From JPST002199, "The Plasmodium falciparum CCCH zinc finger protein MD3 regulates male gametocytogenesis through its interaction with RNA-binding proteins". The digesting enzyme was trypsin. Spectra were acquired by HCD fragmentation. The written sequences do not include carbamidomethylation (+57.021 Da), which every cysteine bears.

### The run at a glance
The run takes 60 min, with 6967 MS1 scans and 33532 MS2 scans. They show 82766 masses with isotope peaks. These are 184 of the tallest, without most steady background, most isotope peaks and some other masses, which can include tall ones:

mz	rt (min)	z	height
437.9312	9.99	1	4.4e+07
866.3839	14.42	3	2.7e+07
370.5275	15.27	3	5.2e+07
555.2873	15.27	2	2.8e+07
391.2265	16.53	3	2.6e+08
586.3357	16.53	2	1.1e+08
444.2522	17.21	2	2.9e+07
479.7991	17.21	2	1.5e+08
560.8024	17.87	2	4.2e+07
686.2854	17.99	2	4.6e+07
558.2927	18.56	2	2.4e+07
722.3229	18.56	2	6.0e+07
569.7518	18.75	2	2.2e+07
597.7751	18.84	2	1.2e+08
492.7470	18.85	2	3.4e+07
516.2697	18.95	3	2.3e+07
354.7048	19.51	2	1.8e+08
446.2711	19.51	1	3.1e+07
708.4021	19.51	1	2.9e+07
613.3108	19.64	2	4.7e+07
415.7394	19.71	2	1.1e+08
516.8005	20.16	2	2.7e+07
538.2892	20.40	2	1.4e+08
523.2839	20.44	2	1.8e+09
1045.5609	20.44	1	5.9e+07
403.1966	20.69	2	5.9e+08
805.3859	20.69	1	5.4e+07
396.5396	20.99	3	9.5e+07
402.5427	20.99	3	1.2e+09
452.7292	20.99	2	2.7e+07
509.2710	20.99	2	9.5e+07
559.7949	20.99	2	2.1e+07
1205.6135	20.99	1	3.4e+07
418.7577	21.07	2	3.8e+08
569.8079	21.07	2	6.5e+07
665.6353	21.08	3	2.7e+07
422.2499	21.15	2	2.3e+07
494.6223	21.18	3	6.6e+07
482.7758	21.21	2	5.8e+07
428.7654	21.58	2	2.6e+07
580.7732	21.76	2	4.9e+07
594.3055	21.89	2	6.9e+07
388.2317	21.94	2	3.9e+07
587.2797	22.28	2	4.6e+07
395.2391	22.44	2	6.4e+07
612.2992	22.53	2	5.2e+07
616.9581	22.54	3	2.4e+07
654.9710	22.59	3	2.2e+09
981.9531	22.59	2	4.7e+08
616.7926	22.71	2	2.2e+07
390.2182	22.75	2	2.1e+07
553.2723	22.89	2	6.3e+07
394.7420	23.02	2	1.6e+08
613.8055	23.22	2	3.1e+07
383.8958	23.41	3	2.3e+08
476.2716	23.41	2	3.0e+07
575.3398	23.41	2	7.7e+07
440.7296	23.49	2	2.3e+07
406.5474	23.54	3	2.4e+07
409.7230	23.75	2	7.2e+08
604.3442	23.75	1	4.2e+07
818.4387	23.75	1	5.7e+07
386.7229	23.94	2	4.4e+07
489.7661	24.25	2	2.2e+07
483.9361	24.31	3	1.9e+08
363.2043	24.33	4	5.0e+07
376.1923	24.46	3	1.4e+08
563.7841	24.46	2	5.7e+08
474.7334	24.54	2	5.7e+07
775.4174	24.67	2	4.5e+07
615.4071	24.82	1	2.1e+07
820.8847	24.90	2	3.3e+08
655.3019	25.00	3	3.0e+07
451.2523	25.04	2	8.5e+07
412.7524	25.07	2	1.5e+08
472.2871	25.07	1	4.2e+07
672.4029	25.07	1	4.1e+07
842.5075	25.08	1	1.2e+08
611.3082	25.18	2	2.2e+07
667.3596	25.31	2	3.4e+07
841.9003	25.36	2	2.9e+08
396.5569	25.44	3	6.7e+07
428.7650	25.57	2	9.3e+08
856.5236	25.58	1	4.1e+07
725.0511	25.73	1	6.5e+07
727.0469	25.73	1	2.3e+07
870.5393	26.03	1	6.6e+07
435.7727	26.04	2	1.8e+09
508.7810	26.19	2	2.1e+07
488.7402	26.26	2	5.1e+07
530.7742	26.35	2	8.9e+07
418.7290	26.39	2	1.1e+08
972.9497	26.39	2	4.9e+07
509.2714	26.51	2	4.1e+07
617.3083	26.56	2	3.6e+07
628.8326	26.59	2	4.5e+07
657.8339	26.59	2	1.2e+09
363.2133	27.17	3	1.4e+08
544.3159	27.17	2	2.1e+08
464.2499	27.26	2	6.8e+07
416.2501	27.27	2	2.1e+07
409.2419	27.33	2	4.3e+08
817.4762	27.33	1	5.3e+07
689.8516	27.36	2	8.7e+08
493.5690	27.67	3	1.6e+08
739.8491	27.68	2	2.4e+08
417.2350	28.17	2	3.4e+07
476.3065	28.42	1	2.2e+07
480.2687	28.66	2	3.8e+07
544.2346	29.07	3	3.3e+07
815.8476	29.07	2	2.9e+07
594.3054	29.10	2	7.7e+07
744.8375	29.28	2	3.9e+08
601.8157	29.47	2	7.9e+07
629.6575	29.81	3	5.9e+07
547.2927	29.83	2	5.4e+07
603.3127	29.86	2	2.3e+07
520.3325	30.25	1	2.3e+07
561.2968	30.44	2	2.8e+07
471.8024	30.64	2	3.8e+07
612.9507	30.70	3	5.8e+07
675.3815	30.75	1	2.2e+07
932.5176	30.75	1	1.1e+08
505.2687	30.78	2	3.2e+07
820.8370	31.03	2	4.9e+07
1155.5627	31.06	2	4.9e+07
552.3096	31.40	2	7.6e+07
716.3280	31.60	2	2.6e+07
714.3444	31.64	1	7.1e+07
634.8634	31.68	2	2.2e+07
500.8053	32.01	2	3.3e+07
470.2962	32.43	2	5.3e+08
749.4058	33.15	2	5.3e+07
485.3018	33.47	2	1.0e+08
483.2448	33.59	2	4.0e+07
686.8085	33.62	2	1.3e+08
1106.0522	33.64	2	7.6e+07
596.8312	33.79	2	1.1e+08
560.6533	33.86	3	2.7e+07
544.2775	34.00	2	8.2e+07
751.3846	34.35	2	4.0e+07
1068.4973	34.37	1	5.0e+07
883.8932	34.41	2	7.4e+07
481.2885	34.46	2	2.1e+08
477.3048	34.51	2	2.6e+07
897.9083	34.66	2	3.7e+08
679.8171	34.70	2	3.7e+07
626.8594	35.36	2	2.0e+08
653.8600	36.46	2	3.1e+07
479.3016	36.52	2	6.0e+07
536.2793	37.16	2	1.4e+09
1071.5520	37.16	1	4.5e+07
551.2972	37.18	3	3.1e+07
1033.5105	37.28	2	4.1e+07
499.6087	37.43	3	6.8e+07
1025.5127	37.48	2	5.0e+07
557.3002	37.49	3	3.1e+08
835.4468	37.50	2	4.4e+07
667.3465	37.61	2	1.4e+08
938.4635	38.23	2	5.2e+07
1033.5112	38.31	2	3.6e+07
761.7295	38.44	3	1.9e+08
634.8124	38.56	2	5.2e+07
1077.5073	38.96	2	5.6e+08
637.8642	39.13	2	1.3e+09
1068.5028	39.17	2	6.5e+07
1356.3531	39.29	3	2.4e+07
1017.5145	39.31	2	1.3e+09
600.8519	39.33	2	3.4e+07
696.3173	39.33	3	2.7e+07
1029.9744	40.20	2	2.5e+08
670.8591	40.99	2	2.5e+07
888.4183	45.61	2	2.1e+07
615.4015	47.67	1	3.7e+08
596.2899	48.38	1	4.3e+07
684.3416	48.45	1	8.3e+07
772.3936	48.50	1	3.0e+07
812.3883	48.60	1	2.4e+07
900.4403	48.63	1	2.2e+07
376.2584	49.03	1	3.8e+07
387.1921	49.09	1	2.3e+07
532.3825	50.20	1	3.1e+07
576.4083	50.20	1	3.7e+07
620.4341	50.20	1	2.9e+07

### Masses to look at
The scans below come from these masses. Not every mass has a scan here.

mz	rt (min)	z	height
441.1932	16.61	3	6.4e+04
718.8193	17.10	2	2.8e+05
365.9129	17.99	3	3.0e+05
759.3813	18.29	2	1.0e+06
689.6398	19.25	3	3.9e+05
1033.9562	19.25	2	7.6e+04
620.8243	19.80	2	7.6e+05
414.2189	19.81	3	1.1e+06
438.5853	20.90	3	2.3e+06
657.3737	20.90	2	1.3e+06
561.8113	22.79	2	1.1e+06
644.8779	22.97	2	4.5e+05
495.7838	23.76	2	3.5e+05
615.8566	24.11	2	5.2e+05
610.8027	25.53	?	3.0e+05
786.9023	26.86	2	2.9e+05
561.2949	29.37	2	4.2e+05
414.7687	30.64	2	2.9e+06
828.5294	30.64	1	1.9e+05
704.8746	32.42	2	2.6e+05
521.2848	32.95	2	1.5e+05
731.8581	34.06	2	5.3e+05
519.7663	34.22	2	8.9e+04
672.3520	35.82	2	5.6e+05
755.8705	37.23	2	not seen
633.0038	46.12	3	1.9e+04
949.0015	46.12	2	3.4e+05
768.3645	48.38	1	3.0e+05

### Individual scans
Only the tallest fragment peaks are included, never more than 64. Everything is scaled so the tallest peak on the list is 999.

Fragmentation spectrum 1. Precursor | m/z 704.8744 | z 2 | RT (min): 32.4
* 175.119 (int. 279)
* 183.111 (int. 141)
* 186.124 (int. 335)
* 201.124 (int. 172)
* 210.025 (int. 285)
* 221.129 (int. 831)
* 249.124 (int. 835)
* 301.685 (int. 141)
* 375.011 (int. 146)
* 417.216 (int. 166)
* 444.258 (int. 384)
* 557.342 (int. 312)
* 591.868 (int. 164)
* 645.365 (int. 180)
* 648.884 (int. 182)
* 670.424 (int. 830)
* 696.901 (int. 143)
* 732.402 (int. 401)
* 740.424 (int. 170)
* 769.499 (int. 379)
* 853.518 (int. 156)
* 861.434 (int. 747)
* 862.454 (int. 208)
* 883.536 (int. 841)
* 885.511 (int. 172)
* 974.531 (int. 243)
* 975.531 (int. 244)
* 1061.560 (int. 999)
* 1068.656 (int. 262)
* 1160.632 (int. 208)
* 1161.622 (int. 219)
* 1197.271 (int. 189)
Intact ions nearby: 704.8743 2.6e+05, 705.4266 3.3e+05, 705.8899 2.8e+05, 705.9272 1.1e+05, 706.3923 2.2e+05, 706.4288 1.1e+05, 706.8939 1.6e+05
Annotation: y1 at 175.119, y6 at 645.365, y7 at 732.402, y8 at 861.434, y9 at 974.531, y10 at 1061.560, y11 at 1160.632, b2 at 249.124, b4-H2O at 417.216, a2 at 221.129, internal SI at 201.124, y9 isotope at 975.531
Putative IDs:
* TFVSIESAAQISR	near certain
Probably mixed in: LDIGKNVILPTAR (2+), giving y4 at 444.258, y5 at 557.342, y6 at 670.424, y7 at 769.499, b8 at 853.518, y8 at 883.536, y10 at 1068.656

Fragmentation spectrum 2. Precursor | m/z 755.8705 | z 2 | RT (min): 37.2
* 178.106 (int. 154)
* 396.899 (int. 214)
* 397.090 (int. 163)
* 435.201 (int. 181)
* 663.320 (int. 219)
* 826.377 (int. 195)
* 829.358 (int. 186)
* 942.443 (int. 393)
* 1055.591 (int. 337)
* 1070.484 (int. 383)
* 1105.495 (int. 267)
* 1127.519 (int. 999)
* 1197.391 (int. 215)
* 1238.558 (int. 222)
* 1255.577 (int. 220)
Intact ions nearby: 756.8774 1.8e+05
Annotation: y3 at 435.201, y6 at 826.377, y9 at 1127.519, y10 at 1255.577, y10-NH3 at 1238.558
Putative IDs:
* GVVQGPFYLDEMR	near certain

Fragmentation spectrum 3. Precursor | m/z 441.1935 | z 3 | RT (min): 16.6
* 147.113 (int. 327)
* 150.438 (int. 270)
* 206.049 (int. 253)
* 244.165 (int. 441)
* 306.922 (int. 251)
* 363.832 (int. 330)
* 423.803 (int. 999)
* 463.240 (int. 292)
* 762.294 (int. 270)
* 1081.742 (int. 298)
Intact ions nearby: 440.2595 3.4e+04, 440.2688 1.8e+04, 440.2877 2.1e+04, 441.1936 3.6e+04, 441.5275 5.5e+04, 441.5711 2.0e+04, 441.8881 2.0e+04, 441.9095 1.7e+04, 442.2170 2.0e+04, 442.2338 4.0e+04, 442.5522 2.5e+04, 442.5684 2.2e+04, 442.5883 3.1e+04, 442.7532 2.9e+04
Annotation: y1 at 147.113, y2 at 244.165, b6 at 762.294
Putative IDs:
* AHCTEYMNAPK	very likely

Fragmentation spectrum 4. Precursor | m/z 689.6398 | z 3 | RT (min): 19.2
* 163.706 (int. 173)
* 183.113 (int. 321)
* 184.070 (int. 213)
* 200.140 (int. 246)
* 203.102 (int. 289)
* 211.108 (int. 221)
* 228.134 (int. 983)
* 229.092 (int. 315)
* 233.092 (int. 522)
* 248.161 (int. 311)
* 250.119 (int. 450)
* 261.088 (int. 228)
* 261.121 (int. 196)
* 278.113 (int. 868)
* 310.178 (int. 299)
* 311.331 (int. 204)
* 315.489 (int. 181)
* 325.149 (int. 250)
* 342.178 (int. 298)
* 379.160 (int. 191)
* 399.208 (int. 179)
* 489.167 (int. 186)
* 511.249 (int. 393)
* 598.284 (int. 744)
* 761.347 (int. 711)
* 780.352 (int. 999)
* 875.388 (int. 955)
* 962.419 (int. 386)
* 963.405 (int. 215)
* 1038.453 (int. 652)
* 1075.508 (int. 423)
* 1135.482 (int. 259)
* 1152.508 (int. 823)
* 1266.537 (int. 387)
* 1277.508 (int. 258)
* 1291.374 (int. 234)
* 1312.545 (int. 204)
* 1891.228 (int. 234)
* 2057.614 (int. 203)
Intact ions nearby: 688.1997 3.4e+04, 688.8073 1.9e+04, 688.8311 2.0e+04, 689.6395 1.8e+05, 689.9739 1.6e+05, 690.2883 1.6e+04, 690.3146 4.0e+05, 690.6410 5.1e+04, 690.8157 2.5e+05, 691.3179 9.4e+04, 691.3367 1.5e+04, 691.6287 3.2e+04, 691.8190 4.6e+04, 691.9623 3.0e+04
Annotation: y2 at 248.161, y8 at 962.419, y9 at 1075.508, y13^2+ at 780.352, b2 at 278.113, b3 at 379.160, b2-NH3 at 261.088, a2 at 250.119
Putative IDs:
* YNTEPYSHLNNNNEETK	very likely
Probably mixed in: INNYNYSSNYK (2+), giving b2 at 228.134, y2 at 310.178, b3 at 342.178, y4 at 511.249, y5 at 598.284, y6 at 761.347, y7 at 875.388, y8 at 1038.453, y10 at 1266.537

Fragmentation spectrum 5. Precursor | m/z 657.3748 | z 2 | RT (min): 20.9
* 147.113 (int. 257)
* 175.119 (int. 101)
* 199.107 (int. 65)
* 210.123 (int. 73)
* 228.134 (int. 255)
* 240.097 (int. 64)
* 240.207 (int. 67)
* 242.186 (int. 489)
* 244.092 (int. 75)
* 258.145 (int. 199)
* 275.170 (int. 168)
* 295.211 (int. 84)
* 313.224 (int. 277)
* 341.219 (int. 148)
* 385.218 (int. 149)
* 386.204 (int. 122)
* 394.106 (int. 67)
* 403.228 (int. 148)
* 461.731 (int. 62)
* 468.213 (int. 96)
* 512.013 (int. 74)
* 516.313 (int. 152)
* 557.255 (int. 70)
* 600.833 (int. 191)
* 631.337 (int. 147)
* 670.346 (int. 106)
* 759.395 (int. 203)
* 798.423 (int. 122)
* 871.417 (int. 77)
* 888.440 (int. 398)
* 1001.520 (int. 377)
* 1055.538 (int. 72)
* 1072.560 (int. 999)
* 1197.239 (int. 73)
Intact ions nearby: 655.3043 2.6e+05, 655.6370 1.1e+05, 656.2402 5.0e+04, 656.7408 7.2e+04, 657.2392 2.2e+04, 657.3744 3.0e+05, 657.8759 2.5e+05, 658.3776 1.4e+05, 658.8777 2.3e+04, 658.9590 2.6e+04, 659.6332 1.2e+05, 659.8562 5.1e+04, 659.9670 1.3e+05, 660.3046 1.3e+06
Annotation: y1 at 147.113, y2 at 275.170, y3 at 403.228, y4 at 516.313, y5 at 631.337, y6 at 759.395, y7 at 888.440, y8 at 1001.520, y9 at 1072.560, y10^2+ at 600.833, b2 at 242.186, b3 at 313.224, b7 at 798.423, y2-NH3 at 258.145, y3-H2O at 385.218, y3-NH3 at 386.204, y7-NH3 at 871.417, y9-NH3 at 1055.538, b3-H2O at 295.211, internal QD at 244.092
Putative IDs:
* LKAIEQDLQQK	near certain

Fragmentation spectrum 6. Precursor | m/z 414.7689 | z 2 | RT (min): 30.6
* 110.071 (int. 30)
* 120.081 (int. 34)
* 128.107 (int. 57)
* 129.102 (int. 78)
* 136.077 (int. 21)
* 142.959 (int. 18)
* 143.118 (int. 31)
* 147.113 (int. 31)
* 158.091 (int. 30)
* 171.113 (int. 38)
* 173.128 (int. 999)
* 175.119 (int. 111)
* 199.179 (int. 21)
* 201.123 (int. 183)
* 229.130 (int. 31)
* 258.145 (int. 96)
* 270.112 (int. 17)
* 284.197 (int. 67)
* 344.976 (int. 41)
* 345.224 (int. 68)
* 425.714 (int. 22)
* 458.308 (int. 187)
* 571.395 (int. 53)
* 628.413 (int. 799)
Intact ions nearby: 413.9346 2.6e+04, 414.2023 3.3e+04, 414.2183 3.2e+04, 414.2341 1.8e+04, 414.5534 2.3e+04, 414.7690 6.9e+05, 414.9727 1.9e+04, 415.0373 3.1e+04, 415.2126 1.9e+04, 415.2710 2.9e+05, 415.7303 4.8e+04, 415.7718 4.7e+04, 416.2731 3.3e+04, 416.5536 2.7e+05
Annotation: y1 at 175.119, y3 at 345.224, y4 at 458.308, y5 at 571.395, y6 at 628.413, b2 at 201.123, b3 at 258.145, y1-NH3 at 158.091, y2-NH3 at 229.130, a2 at 173.128, internal IG-CO at 143.118, internal IG at 171.113, internal IGL at 284.197
Putative IDs:
* SIGLIVAR	very likely

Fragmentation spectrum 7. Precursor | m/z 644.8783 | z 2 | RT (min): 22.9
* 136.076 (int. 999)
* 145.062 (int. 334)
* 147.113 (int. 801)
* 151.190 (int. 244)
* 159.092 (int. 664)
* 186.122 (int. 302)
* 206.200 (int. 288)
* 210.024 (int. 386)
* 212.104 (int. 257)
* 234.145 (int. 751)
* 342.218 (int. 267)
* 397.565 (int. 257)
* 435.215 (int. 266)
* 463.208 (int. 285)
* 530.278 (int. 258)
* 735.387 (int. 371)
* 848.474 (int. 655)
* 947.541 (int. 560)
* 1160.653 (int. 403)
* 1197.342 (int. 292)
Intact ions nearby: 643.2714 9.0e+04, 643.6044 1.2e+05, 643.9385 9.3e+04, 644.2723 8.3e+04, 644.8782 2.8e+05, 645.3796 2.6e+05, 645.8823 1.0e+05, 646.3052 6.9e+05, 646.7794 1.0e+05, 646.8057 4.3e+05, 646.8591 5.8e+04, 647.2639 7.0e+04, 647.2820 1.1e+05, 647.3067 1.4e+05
Annotation: y1 at 147.113, y2 at 234.145, y7 at 735.387, y8 at 848.474, y9 at 947.541, y11 at 1160.653, b3 at 342.218
Putative IDs:
* KNVVLADTTISK	near certain

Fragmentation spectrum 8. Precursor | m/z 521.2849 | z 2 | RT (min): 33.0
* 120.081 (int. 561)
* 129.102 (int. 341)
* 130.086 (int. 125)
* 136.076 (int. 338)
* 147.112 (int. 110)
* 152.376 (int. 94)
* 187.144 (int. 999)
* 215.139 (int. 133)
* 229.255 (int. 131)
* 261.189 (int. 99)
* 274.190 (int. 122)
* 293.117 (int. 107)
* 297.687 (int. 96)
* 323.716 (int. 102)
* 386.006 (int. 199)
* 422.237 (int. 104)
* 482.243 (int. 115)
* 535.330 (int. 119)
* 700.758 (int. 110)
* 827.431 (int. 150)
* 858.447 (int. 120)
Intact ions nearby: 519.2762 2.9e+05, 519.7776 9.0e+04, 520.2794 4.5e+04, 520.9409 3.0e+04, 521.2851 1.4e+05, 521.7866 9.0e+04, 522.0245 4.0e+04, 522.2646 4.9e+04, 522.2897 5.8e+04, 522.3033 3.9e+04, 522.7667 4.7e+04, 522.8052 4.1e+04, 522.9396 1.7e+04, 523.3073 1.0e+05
Annotation: y1 at 147.112, y3 at 422.237, y4 at 535.330, y6 at 827.431, b2 at 215.139, y1-H2O at 129.102, y1-NH3 at 130.086, a2 at 187.144, imm. F at 120.081, imm. Y at 136.076
Putative IDs:
* TIYEIFQK	near certain

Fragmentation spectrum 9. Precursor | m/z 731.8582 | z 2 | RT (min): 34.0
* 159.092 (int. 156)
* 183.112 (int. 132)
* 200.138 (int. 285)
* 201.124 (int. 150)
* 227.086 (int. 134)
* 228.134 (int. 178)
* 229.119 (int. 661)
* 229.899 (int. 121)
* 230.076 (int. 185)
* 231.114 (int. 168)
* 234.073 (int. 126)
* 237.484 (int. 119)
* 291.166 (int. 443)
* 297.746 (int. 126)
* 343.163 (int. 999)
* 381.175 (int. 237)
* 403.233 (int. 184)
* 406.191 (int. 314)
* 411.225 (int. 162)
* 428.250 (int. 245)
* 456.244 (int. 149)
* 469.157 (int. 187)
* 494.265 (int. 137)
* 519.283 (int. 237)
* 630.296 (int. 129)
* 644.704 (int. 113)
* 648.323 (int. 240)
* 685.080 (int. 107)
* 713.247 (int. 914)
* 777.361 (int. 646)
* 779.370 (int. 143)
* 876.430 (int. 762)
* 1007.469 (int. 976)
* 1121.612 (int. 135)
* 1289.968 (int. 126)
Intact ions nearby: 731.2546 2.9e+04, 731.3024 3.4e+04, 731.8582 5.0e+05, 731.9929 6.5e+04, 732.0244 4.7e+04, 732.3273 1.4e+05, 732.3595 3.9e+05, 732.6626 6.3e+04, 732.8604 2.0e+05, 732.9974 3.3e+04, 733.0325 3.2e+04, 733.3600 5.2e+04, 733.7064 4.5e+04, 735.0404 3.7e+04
Annotation: y3 at 291.166, y4 at 406.191, y5 at 519.283, y6 at 648.323, y7 at 777.361, y8 at 876.430, y9 at 1007.469, b2 at 229.119, b3 at 343.163, b4 at 456.244, a2 at 201.124, a4 at 428.250, internal NL-CO at 200.138, internal NL at 228.134, internal DN at 230.076
Putative IDs:
* IDNLMVEELDGSK	near certain

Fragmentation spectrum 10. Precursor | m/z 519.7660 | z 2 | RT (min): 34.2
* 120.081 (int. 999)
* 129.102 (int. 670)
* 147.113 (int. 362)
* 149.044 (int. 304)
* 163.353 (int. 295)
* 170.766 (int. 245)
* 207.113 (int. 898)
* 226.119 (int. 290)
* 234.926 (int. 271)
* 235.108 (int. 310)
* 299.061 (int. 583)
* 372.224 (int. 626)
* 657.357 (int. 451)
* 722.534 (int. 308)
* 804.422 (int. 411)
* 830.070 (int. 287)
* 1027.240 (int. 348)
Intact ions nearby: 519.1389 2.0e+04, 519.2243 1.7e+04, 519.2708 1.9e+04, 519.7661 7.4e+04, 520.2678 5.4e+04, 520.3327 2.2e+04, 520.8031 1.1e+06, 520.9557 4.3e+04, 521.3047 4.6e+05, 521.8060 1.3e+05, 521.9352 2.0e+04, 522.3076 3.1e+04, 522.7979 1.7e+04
Annotation: y1 at 147.113, y3 at 372.224, y6 at 657.357, y7 at 804.422, b2 at 235.108, y1-H2O at 129.102, a2 at 207.113, internal PQ at 226.119, imm. F at 120.081
Putative IDs:
* SFFGLDPQK	near certain

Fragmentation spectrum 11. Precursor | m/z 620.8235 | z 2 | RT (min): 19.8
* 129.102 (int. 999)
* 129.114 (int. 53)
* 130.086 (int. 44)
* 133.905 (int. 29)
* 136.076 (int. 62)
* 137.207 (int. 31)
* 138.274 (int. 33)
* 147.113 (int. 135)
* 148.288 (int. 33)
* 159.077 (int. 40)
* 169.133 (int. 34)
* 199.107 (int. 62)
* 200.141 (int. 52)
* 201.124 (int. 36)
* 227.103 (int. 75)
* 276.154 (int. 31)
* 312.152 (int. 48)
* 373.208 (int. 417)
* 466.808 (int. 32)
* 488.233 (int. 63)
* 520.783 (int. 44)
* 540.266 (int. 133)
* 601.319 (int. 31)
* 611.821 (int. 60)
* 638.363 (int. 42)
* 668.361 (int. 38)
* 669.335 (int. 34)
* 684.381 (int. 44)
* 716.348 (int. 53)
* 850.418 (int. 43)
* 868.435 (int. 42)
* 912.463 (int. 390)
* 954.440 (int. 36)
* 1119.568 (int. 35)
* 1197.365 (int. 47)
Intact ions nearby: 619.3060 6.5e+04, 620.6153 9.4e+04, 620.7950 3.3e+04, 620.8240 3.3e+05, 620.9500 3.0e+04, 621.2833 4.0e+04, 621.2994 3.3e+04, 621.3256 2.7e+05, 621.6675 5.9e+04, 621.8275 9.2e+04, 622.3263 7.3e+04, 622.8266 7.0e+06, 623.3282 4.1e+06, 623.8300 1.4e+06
Annotation: y1 at 147.113, y2 at 276.154, y3 at 373.208, y4 at 488.233, y5 at 601.319, y6 at 716.348, y8 at 912.463, y9^2+ at 520.783, b8 at 868.435, y1-H2O at 129.102, y1-NH3 at 130.086, b3-NH3 at 312.152, b8-H2O at 850.418, parent-H2O^2+ at 611.821, internal PE-CO at 199.107, internal PE at 227.103, internal PVDID at 540.266
Putative IDs:
* EAKPVDIDPEK	near certain

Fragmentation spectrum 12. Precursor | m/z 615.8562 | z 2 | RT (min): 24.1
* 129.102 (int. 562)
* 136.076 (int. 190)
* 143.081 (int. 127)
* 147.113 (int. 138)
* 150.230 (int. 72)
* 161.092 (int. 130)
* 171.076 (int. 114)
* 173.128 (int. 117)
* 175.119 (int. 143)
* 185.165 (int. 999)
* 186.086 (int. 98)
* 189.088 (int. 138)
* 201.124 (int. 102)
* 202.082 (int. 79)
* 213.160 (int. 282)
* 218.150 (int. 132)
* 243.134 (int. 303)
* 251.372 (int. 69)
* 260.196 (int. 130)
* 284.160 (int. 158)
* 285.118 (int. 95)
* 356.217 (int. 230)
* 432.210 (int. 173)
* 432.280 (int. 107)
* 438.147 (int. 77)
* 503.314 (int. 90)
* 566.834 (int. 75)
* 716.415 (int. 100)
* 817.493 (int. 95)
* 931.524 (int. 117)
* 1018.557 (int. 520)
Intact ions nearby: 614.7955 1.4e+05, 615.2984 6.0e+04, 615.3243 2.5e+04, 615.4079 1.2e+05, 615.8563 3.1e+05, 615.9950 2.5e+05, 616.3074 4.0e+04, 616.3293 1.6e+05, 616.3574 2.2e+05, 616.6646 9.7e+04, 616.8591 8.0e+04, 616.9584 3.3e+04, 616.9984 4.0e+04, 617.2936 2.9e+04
Annotation: y1 at 147.113, y2 at 218.150, y4 at 432.280, y5 at 503.314, y8 at 817.493, y9 at 931.524, y10 at 1018.557, b2 at 213.160, y1-H2O at 129.102, y2-NH3 at 201.124, a2 at 185.165, internal NA at 186.086, internal SN at 202.082
Putative IDs:
* VLSNTVNATIAK	near certain

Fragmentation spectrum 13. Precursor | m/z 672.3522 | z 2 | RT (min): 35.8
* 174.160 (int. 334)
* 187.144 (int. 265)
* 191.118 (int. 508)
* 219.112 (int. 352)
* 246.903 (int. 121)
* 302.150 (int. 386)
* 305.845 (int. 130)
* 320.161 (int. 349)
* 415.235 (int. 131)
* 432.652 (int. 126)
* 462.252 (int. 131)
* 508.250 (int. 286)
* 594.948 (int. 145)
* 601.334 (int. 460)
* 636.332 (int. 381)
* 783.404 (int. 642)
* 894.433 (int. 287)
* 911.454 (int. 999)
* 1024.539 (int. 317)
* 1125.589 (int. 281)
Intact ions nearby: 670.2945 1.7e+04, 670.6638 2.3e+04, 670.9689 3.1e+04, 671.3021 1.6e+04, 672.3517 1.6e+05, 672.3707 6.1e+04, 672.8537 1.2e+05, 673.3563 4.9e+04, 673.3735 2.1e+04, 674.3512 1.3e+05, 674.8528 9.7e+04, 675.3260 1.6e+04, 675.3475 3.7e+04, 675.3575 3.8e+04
Annotation: y6 at 636.332, y7 at 783.404, y8 at 911.454, y9 at 1024.539, y10 at 1125.589, b2 at 219.112, b3 at 320.161, y8-NH3 at 894.433, b3-H2O at 302.150, b4-H2O at 415.235, a2 at 191.118
Putative IDs:
* AFTIQFSSSLSR	very likely

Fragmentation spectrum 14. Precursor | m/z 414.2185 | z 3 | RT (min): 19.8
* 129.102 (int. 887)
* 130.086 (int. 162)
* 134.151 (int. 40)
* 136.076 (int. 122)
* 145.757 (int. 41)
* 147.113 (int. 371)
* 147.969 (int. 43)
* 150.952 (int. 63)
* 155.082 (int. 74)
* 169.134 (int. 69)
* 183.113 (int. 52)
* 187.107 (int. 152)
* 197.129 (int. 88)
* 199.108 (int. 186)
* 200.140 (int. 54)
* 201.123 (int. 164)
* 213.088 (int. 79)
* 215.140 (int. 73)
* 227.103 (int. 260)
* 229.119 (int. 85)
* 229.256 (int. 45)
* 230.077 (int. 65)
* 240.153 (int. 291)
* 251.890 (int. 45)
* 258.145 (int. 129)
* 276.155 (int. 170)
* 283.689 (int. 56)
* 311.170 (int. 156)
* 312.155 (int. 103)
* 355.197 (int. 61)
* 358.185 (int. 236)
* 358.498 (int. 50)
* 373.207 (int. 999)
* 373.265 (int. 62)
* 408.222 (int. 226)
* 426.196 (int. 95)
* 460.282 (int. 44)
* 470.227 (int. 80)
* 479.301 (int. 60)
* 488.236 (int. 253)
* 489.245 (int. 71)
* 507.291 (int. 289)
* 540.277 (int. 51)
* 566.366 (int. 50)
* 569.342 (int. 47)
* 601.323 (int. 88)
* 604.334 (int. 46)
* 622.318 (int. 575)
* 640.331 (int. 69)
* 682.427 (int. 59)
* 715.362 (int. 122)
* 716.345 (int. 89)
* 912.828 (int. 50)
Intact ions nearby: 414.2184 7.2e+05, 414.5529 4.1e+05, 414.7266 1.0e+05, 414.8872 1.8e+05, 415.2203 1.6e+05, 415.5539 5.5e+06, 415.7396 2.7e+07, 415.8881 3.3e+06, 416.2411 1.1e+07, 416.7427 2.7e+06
The same neutral mass as scan 11, at another charge and at about the same time. Shared peaks include that scan's y1, y2, y3, y4, y5 and y6.
Annotation: y1 at 147.113, y2 at 276.155, y3 at 373.207, y3^2+ at 187.107, y4 at 488.236, y5 at 601.323, y6 at 716.345, b6 at 640.331, y1-H2O at 129.102, y1-NH3 at 130.086, y2-H2O at 258.145, y3-H2O at 355.197, y4-H2O at 470.227, b3-H2O at 311.170, b3-NH3 at 312.155, b5-H2O at 507.291, b6-H2O at 622.318, internal PV-CO at 169.134, internal PV at 197.129, internal PE-CO at 199.108, internal AK at 200.140, internal DI-CO at 201.123, internal DP at 213.088, internal PE at 227.103, internal DI at 229.119
Putative IDs:
* EAKPVDIDPEK	near certain

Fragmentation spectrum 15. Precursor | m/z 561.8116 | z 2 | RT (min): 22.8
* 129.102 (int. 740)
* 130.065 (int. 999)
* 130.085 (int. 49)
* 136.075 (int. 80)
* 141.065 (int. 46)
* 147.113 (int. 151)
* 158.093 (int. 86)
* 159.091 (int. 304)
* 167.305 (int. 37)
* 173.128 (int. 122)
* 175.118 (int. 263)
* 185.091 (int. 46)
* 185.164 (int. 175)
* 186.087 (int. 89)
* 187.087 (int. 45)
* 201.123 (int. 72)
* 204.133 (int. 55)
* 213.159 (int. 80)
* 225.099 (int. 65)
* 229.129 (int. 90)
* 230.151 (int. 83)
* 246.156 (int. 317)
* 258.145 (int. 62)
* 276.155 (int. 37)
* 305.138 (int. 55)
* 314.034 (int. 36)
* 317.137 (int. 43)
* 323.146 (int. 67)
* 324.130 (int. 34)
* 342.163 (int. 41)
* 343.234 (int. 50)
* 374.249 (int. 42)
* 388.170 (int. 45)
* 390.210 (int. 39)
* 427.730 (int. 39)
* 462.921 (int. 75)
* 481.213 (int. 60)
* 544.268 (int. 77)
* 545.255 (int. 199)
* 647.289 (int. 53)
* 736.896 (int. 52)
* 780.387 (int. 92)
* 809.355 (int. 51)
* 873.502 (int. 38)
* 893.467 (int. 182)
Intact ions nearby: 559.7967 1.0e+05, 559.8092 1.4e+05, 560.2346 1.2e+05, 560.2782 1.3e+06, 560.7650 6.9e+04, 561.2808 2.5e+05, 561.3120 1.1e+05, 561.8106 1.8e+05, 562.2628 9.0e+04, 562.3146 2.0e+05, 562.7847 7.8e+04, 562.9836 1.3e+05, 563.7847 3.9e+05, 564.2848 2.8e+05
Annotation: y1 at 147.113, y2 at 276.155, y6 at 780.387, y7 at 893.467, b2 at 230.151, b3 at 343.234, y1-H2O at 129.102, y1-NH3 at 130.085, y2-H2O at 258.145
Putative IDs:
* KTIFDKNEK	toss-up
* TKLGDYANLK	long shot
Another sequence also explains some of the peaks.

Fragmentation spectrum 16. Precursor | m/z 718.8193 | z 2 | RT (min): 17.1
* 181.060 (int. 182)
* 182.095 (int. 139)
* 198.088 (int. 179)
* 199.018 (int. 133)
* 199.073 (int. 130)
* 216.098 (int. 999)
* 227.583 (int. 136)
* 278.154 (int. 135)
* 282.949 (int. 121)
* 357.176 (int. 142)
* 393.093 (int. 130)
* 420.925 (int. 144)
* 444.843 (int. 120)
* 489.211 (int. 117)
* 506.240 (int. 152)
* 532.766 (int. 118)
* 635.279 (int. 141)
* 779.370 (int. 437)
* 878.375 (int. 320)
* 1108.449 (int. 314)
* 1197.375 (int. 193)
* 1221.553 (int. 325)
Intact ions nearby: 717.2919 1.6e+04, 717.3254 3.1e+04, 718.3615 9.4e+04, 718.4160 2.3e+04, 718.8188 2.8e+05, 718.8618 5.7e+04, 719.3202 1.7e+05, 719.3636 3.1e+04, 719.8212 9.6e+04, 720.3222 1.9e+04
Annotation: y2 at 278.154, y4 at 506.240, y5 at 635.279, y7 at 878.375, y9 at 1108.449, y10 at 1221.553, b2 at 216.098, y4-NH3 at 489.211, b2-H2O at 198.088, b2-NH3 at 199.073
Putative IDs:
* SQLTENEENNMK	near certain

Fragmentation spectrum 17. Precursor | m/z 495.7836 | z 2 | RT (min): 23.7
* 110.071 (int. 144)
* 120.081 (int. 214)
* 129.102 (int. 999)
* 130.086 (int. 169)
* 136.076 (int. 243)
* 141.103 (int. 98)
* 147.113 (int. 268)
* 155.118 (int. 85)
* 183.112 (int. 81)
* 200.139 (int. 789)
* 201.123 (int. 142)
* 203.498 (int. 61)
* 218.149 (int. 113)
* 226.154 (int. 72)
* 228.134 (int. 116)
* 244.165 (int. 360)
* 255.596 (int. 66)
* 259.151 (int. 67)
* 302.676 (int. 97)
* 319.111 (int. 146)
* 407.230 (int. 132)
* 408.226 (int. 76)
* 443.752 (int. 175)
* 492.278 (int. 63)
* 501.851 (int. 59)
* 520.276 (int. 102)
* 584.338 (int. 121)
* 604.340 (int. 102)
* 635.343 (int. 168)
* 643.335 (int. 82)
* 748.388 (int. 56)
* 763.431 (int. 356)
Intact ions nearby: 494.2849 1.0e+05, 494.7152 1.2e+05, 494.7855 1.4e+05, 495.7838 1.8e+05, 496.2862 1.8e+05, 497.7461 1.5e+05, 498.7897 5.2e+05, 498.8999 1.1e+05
Annotation: y1 at 147.113, y2 at 244.165, y3 at 407.230, y5 at 635.343, y6 at 763.431, b2 at 228.134, b5 at 584.338, y1-H2O at 129.102, y1-NH3 at 130.086, b4-H2O^2+ at 226.154, a2 at 200.139, internal KLDY at 520.276, imm. Y at 136.076
Putative IDs:
* NIKLDYPK	very likely

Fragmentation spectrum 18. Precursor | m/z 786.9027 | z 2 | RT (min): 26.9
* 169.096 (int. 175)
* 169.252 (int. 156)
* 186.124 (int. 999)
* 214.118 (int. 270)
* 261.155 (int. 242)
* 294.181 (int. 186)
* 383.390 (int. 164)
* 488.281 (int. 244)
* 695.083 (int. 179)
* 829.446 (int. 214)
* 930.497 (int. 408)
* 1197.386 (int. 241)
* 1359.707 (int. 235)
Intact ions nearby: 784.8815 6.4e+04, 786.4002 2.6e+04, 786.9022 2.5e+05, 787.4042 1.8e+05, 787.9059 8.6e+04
Annotation: y2 at 261.155, y4 at 488.281, y7 at 829.446, y8 at 930.497, b2 at 214.118, a2 at 186.124
Putative IDs:
* NVDSNITNNINLNK	very likely

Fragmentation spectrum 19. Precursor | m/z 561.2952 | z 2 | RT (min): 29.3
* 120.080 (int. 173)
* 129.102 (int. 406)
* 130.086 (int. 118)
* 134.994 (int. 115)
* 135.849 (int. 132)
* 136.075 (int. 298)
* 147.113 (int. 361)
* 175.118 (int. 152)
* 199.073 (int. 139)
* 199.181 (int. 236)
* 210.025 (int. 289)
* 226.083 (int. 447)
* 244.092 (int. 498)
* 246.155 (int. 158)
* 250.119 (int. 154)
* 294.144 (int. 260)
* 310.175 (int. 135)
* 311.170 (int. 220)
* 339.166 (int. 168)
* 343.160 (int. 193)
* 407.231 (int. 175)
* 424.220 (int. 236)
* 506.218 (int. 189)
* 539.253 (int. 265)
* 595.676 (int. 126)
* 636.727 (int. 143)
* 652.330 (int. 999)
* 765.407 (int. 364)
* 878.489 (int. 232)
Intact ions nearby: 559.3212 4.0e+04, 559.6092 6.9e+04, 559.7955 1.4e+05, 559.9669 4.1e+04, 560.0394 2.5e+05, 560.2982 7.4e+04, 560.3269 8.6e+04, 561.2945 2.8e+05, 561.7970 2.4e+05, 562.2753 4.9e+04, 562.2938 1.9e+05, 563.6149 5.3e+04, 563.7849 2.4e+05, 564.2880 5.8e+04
Annotation: y1 at 147.113, y2 at 310.175, y3 at 424.220, y4 at 539.253, y5 at 652.330, y6 at 765.407, y7 at 878.489, b2 at 244.092, y1-H2O at 129.102, y1-NH3 at 130.086, b2-H2O at 226.083, b3-H2O at 339.166, internal LDN at 343.160, imm. Y at 136.075
Putative IDs:
* ENLILDNYK	near certain

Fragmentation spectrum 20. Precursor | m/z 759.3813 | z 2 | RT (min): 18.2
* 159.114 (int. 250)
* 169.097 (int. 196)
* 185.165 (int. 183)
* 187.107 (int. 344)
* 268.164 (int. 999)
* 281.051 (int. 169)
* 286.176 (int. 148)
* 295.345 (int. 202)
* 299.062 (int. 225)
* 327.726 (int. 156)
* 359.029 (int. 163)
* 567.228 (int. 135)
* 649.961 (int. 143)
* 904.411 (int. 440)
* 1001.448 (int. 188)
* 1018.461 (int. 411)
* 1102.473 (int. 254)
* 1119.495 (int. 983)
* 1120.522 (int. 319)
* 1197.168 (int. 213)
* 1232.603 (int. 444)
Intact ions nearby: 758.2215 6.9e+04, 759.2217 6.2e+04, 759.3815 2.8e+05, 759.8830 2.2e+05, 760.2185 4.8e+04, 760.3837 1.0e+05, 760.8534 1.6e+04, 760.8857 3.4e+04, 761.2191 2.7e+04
Annotation: y8 at 904.411, y9 at 1018.461, y10 at 1119.495, y11 at 1232.603, b2 at 187.107, b3 at 286.176, y9-NH3 at 1001.448, y10-NH3 at 1102.473, b2-H2O at 169.097, b3-H2O at 268.164, a2 at 159.114
Putative IDs:
* VSVITNGTQNNNEK	very likely

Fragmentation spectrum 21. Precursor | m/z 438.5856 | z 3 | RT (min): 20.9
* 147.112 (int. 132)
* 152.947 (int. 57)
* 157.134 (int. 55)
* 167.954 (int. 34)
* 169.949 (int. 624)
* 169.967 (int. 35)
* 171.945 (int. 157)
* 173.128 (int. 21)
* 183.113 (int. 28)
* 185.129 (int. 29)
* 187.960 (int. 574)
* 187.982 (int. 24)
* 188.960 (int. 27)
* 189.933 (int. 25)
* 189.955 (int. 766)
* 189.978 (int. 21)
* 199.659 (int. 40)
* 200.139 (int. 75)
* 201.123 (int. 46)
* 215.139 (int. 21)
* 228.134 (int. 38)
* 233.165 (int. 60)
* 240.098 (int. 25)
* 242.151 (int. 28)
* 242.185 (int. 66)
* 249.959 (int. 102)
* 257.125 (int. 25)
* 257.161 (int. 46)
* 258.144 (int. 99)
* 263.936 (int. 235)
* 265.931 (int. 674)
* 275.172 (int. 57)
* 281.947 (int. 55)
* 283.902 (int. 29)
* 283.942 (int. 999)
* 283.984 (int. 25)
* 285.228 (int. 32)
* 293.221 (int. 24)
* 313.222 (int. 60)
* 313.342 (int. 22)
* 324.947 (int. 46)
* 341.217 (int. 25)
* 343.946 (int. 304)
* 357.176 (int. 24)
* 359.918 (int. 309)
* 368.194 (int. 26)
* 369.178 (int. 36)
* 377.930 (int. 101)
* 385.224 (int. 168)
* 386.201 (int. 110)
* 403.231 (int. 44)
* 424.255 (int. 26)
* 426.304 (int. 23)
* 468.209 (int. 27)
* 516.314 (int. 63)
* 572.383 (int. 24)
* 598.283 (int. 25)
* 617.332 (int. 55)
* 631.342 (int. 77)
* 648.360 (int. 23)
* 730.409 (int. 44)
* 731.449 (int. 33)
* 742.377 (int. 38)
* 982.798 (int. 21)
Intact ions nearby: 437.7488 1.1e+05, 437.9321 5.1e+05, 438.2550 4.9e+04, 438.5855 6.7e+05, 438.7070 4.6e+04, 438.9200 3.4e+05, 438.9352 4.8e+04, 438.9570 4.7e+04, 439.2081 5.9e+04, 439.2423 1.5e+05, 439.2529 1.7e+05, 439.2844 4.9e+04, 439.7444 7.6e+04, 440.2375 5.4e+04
Same neutral mass as scan 5, in a different charge state and at about the same time. The peaks in common include that scan's b2, b3, y1, y2, y3, y4 and y5.
Annotation: y1 at 147.112, y2 at 275.172, y3 at 403.231, y4 at 516.314, y5 at 631.342, b2 at 242.185, b3 at 313.222, b4 at 426.304, y2-H2O at 257.161, y2-NH3 at 258.144, y3-NH3 at 386.201, y6-NH3 at 742.377, a3 at 285.228
Putative IDs:
* LKAIEQDLQQK	very likely

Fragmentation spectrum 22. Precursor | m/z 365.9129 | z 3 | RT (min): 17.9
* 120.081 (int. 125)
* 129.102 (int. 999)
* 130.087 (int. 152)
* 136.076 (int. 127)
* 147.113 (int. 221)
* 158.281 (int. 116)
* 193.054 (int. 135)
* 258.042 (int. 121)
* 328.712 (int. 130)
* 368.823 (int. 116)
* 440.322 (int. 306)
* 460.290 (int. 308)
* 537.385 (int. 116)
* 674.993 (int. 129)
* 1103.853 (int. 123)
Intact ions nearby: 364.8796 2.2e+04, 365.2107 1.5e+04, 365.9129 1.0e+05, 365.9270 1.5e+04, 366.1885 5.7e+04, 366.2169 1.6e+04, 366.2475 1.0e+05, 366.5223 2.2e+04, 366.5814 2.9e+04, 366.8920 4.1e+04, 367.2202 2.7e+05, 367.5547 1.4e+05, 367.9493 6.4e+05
Annotation: y1 at 147.113, y4 at 460.290, y6^2+ at 328.712, b4 at 440.322, b5 at 537.385, y1-H2O at 129.102, y1-NH3 at 130.087
Putative IDs:
* KVLVPVNAKK	very likely

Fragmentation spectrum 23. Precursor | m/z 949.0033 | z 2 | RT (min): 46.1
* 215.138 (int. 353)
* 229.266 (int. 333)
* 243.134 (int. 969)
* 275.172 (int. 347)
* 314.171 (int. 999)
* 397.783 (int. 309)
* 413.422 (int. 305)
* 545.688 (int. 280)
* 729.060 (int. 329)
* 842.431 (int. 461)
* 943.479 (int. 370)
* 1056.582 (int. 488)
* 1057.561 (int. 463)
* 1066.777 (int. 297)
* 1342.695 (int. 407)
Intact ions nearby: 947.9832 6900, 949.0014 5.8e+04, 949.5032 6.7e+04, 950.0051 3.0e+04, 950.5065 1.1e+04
Annotation: y2 at 275.172, y7 at 842.431, y8 at 943.479, y9 at 1056.582, b2 at 243.134, b3 at 314.171, a2 at 215.138
Putative IDs:
* LEALEDAVLTGYSLFQK	very likely

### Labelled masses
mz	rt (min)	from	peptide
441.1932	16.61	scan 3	AHCTEYMNAPK
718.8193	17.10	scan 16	SQLTENEENNMK
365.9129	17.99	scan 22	KVLVPVNAKK
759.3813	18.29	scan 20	VSVITNGTQNNNEK
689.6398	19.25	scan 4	YNTEPYSHLNNNNEETK
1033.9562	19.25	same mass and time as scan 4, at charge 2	YNTEPYSHLNNNNEETK
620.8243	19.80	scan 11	EAKPVDIDPEK
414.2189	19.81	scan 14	EAKPVDIDPEK
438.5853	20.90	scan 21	LKAIEQDLQQK
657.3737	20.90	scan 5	LKAIEQDLQQK
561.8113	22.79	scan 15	KTIFDKNEK (uncertain)
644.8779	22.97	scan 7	KNVVLADTTISK
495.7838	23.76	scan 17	NIKLDYPK
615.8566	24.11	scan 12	VLSNTVNATIAK
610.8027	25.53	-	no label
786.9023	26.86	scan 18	NVDSNITNNINLNK
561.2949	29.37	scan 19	ENLILDNYK
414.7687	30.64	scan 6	SIGLIVAR
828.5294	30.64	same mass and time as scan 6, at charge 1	SIGLIVAR
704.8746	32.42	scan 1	TFVSIESAAQISR
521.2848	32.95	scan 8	TIYEIFQK
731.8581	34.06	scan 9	IDNLMVEELDGSK
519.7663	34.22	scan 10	SFFGLDPQK
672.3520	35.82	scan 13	AFTIQFSSSLSR
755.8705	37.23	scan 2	GVVQGPFYLDEMR
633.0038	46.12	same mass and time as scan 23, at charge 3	LEALEDAVLTGYSLFQK
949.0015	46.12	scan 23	LEALEDAVLTGYSLFQK
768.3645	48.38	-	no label